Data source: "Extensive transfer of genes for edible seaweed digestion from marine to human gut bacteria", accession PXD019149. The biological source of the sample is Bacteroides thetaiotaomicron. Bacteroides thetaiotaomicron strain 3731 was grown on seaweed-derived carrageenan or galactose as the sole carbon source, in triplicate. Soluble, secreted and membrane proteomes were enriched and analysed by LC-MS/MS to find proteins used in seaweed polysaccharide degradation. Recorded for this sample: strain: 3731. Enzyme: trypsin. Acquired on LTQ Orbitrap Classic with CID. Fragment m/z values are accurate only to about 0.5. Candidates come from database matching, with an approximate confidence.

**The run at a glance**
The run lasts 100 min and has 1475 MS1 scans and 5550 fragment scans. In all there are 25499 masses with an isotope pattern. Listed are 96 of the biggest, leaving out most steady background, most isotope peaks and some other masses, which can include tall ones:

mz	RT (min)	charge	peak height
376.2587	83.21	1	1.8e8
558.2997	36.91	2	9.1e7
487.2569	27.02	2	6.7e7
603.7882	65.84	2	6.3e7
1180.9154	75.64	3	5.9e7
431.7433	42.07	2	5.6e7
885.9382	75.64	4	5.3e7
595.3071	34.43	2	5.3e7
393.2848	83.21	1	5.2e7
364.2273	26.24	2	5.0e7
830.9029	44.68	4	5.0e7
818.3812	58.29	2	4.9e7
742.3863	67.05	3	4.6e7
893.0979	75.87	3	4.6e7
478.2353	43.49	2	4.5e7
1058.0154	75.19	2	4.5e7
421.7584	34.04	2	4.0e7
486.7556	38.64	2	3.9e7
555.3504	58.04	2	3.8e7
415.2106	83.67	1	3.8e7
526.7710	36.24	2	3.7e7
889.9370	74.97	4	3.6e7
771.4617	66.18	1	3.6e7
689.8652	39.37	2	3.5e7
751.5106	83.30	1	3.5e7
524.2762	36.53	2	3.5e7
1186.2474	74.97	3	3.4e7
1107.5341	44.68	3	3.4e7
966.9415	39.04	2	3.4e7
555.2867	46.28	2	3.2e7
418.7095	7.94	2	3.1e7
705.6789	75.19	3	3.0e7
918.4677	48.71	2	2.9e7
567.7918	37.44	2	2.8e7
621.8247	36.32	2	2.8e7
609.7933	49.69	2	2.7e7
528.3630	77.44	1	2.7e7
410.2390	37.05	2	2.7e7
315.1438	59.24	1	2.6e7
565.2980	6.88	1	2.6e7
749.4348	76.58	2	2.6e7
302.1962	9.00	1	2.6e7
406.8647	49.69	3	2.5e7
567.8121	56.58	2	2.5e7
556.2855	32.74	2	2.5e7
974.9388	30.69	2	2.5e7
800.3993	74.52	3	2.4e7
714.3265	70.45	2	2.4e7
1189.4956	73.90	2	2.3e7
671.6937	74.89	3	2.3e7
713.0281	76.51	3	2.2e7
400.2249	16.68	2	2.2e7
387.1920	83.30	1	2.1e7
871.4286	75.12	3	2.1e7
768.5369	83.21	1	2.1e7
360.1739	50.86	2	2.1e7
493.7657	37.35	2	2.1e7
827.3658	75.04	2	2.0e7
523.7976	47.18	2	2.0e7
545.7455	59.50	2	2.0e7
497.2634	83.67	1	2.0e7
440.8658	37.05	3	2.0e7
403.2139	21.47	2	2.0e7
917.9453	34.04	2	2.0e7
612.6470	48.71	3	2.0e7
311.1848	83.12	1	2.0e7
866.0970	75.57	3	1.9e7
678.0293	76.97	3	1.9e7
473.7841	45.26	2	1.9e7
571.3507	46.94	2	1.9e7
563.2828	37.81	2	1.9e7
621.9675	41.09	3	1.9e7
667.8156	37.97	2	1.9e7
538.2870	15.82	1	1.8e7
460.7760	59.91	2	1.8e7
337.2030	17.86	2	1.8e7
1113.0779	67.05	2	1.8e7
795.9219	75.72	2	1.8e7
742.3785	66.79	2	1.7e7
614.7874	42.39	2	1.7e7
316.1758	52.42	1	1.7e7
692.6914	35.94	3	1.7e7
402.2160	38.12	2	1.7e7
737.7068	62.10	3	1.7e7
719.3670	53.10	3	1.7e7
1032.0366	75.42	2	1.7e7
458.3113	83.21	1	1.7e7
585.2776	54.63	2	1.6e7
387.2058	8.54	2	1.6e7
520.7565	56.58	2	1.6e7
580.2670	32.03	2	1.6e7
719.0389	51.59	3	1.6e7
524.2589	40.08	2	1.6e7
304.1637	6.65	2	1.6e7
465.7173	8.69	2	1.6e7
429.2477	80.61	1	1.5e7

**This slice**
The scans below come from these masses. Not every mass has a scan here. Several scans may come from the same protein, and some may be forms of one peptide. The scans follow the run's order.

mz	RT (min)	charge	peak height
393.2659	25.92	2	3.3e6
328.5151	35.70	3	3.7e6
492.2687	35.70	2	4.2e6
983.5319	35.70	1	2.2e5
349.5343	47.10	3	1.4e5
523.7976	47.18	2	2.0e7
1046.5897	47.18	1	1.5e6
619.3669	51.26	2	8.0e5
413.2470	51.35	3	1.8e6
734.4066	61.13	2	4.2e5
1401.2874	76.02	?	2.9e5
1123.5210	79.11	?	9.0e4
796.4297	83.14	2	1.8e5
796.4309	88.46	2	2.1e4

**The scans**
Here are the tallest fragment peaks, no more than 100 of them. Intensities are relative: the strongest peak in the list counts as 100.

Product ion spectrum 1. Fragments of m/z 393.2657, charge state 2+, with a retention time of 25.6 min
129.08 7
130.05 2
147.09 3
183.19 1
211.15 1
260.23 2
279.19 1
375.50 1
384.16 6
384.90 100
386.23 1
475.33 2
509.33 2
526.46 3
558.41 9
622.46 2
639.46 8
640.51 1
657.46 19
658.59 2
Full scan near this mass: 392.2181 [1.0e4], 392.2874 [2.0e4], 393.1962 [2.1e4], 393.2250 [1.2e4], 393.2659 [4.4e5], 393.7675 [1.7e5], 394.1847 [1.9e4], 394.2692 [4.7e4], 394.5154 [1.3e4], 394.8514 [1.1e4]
Annotation:
ion	m/z
y1	147.09
y2	260.23
y5	558.41
y6	657.46
b5	526.46
b6	639.46
y1-18	129.08
b2-17	211.15
b5-17	509.33
b6-17	622.46
precursor-18^2	384.16
y6 M+1	658.59
Top candidate: KVNAILK
Match confidence: probable
Other contenders: -
Source protein: Large ribosomal subunit protein bL25 (rplY, Q89YZ1)

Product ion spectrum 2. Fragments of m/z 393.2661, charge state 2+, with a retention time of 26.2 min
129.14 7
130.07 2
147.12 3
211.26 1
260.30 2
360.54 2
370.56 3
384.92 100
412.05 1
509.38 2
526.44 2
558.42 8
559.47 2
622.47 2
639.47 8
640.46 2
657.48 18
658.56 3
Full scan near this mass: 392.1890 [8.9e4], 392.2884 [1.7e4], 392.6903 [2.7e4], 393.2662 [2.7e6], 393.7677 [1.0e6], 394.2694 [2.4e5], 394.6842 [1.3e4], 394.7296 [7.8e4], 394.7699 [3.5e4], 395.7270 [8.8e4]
The same precursor as scan 1. Shared peaks include that scan's b5, b6, y1, y2, y5 and y6.
Annotation:
ion	m/z
y1	147.12
y2	260.30
y5	558.42
y6	657.48
b5	526.44
b6	639.47
y1-18	129.14
b5-17	509.38
b6-17	622.47
y5 M+1	559.47
y6 M+1	658.56
Top candidate: KVNAILK
Match confidence: probable
Other contenders: -
Source protein: Large ribosomal subunit protein bL25 (rplY, Q89YZ1)

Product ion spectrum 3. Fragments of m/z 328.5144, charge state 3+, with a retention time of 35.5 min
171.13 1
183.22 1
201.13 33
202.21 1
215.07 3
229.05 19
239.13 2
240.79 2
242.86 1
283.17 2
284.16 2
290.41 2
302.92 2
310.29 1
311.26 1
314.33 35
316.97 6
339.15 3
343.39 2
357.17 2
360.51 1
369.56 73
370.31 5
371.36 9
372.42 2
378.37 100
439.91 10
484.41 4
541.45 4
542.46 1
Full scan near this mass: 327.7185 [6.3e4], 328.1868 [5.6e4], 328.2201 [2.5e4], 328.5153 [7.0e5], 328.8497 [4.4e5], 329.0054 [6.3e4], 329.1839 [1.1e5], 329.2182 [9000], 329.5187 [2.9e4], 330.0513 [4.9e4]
Annotation:
ion	m/z
y3	343.39
y4^2	240.79
y5^2	314.33
y6^2	378.37
b2	229.05
b3	357.17
b6^2	369.56
b3-18	339.15
a2	201.13
Top candidate: DIQFHPVK
Match confidence: confident
Other contenders: -
Source protein: Large ribosomal subunit protein bL25 (rplY, Q89YZ1)

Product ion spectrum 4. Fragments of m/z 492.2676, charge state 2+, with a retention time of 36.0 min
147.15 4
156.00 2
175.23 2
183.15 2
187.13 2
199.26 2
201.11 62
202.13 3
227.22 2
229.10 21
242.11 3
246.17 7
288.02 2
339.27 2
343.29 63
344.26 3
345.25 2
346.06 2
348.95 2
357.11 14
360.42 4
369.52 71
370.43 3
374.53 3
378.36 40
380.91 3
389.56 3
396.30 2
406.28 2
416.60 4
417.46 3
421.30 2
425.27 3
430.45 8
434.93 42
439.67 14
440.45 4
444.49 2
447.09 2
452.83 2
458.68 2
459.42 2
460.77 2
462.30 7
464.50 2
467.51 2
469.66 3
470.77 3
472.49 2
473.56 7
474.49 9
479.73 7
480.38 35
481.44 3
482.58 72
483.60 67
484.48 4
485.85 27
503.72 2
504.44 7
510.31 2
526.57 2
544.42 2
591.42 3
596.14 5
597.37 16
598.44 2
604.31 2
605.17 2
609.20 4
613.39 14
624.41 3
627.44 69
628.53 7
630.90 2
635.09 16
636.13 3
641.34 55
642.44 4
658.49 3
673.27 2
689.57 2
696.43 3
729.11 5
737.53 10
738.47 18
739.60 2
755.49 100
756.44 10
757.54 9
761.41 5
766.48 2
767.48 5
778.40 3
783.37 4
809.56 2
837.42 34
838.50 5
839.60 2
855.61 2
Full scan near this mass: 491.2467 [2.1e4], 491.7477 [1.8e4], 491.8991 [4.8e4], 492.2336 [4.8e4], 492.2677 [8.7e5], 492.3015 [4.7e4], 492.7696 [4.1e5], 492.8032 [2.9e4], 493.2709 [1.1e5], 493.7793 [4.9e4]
The same neutral mass as scan 3, in a different charge state. Shared peaks include scan 3's b2, b3, y3 and y6^2.
Annotation:
ion	m/z
y1	147.15
y2	246.17
y3	343.29
y4	480.38
y5	627.44
y6	755.49
y6^2	378.36
y7^2	434.93
b2	229.10
b3	357.11
b4	504.44
b5	641.34
b7	837.42
b3-18	339.27
b5-17	624.41
a2	201.11
a5	613.39
b6 or y6-17	738.47
y4 M+1	481.44
y5 M+1	628.53
b5 M+1	642.44
y6 M+1	756.44
b7 M+1	838.50
Top candidate: DIQFHPVK
Match confidence: confident
Other contenders: -
Source protein: Large ribosomal subunit protein bL25 (rplY, Q89YZ1)

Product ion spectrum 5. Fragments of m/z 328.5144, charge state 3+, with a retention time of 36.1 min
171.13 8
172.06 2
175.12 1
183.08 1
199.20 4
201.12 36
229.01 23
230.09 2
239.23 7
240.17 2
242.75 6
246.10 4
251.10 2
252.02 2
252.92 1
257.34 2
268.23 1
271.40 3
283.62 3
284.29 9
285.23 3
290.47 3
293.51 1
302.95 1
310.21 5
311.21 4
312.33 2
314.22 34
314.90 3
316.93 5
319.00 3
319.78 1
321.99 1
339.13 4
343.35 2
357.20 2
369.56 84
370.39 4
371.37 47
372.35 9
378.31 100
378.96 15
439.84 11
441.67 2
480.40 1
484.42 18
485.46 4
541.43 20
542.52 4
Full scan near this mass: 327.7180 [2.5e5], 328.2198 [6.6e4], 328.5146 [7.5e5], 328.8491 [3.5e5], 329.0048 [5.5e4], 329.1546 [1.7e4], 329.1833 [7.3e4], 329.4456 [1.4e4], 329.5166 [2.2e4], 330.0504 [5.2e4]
The same precursor as scan 3. The peaks in common include scan 3's b2, b6^2, y5^2 and y6^2.
Annotation:
ion	m/z
y2	246.10
y5^2	314.22
y6^2	378.31
b2	229.01
b6^2	369.56
b3-18	339.13
a2	201.12
Top candidate: DIQFHPVK
Match confidence: confident
Other contenders: -
Source protein: Large ribosomal subunit protein bL25 (rplY, Q89YZ1)

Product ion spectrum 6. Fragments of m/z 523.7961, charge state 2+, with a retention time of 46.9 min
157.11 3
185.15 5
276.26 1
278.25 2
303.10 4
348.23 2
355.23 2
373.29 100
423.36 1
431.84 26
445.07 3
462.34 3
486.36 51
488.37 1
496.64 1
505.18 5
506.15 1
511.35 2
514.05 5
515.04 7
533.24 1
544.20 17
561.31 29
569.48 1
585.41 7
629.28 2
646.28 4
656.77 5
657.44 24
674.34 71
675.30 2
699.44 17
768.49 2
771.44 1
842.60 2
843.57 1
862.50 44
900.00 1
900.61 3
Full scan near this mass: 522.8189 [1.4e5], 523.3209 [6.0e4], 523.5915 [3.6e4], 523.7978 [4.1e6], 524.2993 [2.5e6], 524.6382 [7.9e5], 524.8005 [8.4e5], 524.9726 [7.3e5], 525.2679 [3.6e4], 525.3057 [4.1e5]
Annotation:
ion	m/z
y3	373.29
y4	486.36
y5	585.41
y6	699.44
y7	862.50
y7^2	431.84
b2	185.15
b3	348.23
b4	462.34
b5	561.31
b6	674.34
b7	771.44
b8	900.61
b5-17	544.20
b6-17	657.44
a2	157.11
precursor-18^2	515.04
b6 M+1	675.30
Top candidate: ALYNVIPEK
Match confidence: confident
Other contenders: -
Source protein: Large ribosomal subunit protein bL25 (rplY, Q89YZ1)

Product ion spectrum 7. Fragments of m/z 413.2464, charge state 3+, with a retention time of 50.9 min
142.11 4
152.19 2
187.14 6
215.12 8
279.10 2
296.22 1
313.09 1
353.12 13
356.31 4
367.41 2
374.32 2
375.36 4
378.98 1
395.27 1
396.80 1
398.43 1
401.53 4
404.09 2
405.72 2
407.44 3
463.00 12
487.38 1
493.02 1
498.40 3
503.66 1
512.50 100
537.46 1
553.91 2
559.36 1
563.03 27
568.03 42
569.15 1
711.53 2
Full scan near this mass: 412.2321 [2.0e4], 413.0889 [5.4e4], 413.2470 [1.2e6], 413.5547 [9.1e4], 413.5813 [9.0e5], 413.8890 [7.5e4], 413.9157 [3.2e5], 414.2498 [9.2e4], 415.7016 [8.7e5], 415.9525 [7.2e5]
Annotation:
ion	m/z
y8^2	405.72
y9^2	463.00
y10^2	512.50
y11^2	563.03
b2	215.12
precursor-18^3	407.44
Top candidate: LTVNVSHLGLGK
Match confidence: confident
Other contenders: -
Source protein: Large ribosomal subunit protein bL25 (rplY, Q89YZ1)

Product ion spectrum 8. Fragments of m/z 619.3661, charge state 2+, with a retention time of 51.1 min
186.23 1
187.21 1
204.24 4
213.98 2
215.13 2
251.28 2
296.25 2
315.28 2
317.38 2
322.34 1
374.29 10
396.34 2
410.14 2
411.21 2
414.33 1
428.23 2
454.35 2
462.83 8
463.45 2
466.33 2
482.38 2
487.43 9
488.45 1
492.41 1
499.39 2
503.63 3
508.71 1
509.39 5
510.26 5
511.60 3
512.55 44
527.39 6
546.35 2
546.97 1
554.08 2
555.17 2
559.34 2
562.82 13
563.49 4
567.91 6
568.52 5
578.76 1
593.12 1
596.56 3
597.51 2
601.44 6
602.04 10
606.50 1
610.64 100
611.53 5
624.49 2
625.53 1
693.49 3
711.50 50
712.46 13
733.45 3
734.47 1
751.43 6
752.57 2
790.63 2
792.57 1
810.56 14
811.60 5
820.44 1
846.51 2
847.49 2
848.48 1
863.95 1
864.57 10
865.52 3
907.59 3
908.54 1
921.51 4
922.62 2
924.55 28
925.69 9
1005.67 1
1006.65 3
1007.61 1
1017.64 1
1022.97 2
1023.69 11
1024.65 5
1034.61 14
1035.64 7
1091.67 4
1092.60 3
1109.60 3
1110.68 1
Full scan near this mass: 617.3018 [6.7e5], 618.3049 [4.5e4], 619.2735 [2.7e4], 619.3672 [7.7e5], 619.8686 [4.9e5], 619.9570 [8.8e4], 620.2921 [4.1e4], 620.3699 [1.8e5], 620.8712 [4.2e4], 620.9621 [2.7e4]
The same neutral mass as scan 7, at another charge and at about the same time. The peaks in common include scan 7's y9^2, y10^2 and y11^2.
Annotation:
ion	m/z
y2	204.24
y3	317.38
y4	374.29
y5	487.43
y7	711.50
y8	810.56
y9	924.55
y9^2	462.83
y10	1023.69
y10^2	512.55
y11^2	562.82
b4	428.23
b5	527.39
b7	751.43
b8	864.57
b9	921.51
b10	1034.61
b11	1091.67
y7-18	693.49
y9-17	907.59
b3-18	296.25
b5-18	509.39
b5-17	510.26
b6-18	596.56
b7-18	733.45
b8-18	846.51
a5	499.39
precursor-18^2	610.64
y5 M+1	488.45
y7 M+1	712.46
b7 M+1	752.57
y8 M+1	811.60
b8 M+1	865.52
y9-17 M+1	908.54
b9 M+1	922.62
y9 M+1	925.69
y10 M+1	1024.65
b10 M+1	1035.64
b11 M+1	1092.60
Top candidate: LTVNVSHLGLGK
Match confidence: confident
Other contenders: -
Source protein: Large ribosomal subunit protein bL25 (rplY, Q89YZ1)

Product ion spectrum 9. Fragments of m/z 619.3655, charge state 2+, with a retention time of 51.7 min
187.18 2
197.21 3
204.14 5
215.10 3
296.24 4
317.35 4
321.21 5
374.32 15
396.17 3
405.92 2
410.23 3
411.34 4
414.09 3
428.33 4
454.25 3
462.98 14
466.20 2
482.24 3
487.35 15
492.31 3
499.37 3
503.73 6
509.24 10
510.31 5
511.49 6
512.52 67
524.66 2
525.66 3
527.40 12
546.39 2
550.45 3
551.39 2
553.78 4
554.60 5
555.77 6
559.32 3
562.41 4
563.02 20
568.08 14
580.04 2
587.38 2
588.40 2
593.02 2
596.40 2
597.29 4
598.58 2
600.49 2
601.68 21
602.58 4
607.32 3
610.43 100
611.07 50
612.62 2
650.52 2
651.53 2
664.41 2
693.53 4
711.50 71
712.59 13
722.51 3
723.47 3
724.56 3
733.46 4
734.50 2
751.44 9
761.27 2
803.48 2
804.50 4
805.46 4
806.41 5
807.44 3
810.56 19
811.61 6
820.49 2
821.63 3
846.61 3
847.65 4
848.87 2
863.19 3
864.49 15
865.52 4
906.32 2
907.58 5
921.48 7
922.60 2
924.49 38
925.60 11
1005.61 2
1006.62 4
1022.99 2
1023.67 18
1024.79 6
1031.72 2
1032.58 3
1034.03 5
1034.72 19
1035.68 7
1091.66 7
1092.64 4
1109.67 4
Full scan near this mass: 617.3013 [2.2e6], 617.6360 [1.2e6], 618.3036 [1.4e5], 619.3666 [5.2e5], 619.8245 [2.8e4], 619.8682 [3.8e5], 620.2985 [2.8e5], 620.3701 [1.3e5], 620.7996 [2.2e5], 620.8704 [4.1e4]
The same neutral mass as scan 7, in a different charge state. Recurring here: scan 7's b2, y9^2, y10^2 and y11^2.
Annotation:
ion	m/z
y2	204.14
y3	317.35
y4	374.32
y5	487.35
y7	711.50
y8	810.56
y9	924.49
y9^2	462.98
y10	1023.67
y10^2	512.52
y11^2	563.02
b2	215.10
b4	428.33
b5	527.40
b7	751.44
b8	864.49
b9	921.48
b10	1034.72
b11	1091.66
y7-18	693.53
y9-17	907.58
y10-18	1005.61
b2-18	197.21
b3-18	296.24
b4-18	410.23
b4-17	411.34
b6-18	596.40
b7-18	733.46
b8-18	846.61
a5	499.37
precursor-18^2	610.43
y7 M+1	712.59
y8 M+1	811.61
b8 M+1	865.52
b9 M+1	922.60
y9 M+1	925.60
y10 M+1	1024.79
b10 M+1	1035.68
b11 M+1	1092.64
Top candidate: LTVNVSHLGLGK
Match confidence: confident
Other contenders: -
Source protein: Large ribosomal subunit protein bL25 (rplY, Q89YZ1)

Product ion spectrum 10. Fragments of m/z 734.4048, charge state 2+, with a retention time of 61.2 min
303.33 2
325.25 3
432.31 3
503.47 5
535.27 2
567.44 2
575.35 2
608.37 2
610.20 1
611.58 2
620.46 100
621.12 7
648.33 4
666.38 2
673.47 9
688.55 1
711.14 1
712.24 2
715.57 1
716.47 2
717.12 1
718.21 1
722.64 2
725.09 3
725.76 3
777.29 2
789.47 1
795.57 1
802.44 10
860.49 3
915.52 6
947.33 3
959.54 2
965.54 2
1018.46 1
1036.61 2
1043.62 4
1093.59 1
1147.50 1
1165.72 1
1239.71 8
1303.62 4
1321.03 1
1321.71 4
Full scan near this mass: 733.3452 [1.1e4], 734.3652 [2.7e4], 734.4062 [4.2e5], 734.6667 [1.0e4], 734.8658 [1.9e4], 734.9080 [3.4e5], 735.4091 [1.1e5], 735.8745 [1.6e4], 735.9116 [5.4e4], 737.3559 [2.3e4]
Annotation:
ion	m/z
y4	432.31
y5	503.47
y7	673.47
y8	802.44
y9	915.52
y10	1043.62
y12	1239.71
y12^2	620.46
b6	666.38
b9	965.54
b10	1036.61
b6-18	648.33
b13-18	1303.62
Top candidate: EVPVQLEGLAEGVK
Match confidence: confident
Other contenders: -
Source protein: Large ribosomal subunit protein bL25 (rplY, Q89YZ1)

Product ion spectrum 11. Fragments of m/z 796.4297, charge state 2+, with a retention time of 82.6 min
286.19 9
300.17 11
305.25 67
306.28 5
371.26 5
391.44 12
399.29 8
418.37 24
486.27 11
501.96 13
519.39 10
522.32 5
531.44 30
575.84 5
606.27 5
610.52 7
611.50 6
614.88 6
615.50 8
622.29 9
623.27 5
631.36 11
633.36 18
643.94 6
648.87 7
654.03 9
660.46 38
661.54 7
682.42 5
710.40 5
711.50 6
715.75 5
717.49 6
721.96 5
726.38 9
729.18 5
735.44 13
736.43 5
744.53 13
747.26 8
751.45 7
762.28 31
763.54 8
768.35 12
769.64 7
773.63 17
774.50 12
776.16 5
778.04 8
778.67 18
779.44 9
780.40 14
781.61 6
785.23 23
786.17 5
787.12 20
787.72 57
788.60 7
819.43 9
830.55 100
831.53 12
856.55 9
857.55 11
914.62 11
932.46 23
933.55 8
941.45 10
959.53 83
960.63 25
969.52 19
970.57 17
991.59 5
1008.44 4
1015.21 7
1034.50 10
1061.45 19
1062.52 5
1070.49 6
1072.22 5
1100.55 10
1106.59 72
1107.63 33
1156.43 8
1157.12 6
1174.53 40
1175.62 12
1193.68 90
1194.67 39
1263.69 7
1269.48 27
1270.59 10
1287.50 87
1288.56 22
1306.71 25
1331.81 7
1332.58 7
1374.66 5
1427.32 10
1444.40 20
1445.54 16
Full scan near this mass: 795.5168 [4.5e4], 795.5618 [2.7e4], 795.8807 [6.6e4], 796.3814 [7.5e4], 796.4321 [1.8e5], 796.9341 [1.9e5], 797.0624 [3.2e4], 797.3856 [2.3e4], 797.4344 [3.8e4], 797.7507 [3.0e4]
Annotation:
ion	m/z
y3	305.25
y4	418.37
y5	531.44
y6	660.46
y7	773.63
y8	830.55
y9	959.53
y10	1106.59
y11	1193.68
y12	1306.71
y12^2	654.03
b3	286.19
b4	399.29
b5	486.27
b6	633.36
b7	762.28
b8	819.43
b9	932.46
b10	1061.45
b11	1174.53
b12	1287.50
b13	1374.66
y9-18	941.45
b6-18	615.50
b11-18	1156.43
a4	371.26
precursor-18^2	787.72
y6 M+1	661.54
y8 M+1	831.53
b9 M+1	933.55
y9 M+1	960.63
b10 M+1	1062.52
y10 M+1	1107.63
b11 M+1	1175.62
y11 M+1	1194.67
b12 M+1	1288.56
Top candidate: VGELSFEGLELISAK
Match confidence: confident
Other contenders: -
Source protein: Large ribosomal subunit protein bL25 (rplY, Q89YZ1)

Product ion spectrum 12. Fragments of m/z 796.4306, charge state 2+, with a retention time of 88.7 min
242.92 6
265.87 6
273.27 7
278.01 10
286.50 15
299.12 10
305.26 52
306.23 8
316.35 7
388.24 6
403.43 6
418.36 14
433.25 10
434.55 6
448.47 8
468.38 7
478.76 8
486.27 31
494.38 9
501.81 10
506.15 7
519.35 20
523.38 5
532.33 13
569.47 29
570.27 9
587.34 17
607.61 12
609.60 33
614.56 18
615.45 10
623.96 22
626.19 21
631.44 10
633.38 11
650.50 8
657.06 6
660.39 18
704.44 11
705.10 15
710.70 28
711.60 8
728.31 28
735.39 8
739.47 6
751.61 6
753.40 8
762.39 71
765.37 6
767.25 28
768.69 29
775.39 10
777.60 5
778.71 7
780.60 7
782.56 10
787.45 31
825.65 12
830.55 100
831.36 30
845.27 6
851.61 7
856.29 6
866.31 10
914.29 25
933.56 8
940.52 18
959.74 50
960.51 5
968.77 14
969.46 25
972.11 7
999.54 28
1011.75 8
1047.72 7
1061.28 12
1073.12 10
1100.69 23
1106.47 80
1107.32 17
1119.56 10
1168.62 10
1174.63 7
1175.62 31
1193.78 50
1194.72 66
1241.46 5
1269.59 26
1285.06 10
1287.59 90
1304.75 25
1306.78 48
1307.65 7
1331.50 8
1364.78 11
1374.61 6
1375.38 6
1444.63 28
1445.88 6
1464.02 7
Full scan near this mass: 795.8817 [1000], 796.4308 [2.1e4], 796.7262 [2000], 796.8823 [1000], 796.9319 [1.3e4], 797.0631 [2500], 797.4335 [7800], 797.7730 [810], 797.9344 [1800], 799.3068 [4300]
The same precursor as scan 11, but 6 min later. Shared peaks include scan 11's y3, y4, y6, y8, y9, y10, y11 and y12.
Annotation:
ion	m/z
y3	305.26
y4	418.36
y6	660.39
y8	830.55
y9	959.74
y10	1106.47
y11	1193.78
y12	1306.78
b5	486.27
b6	633.38
b7	762.39
b11	1174.63
b12	1287.59
b5-18	468.38
precursor-18^2	787.45
y8 M+1	831.36
y10 M+1	1107.32
y12 M+1	1307.65
Top candidate: VGELSFEGLELISAK
Match confidence: confident
Other contenders: -
Source protein: Large ribosomal subunit protein bL25 (rplY, Q89YZ1)

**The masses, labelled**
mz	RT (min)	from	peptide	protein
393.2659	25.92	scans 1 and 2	KVNAILK	rplY
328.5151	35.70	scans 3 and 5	DIQFHPVK	rplY
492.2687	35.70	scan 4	DIQFHPVK	rplY
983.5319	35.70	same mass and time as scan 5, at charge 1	DIQFHPVK	rplY
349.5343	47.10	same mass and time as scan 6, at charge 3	ALYNVIPEK	rplY
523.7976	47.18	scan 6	ALYNVIPEK	rplY
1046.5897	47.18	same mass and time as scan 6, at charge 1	ALYNVIPEK	rplY
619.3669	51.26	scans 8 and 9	LTVNVSHLGLGK	rplY
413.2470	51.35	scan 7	LTVNVSHLGLGK	rplY
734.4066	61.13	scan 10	EVPVQLEGLAEGVK	rplY
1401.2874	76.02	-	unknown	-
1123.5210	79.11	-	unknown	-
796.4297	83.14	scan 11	VGELSFEGLELISAK	rplY
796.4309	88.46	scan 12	VGELSFEGLELISAK	rplY

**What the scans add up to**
- Scans 1, 2, 3, 4, 5, 6, 7, 8, 9, 10, 11 and 12: 6 peptides of Large ribosomal subunit protein bL25 (rplY, Q89YZ1). These scans cover residues 73-87, 107-120, 136-156 and 160-174 of its 196 residues.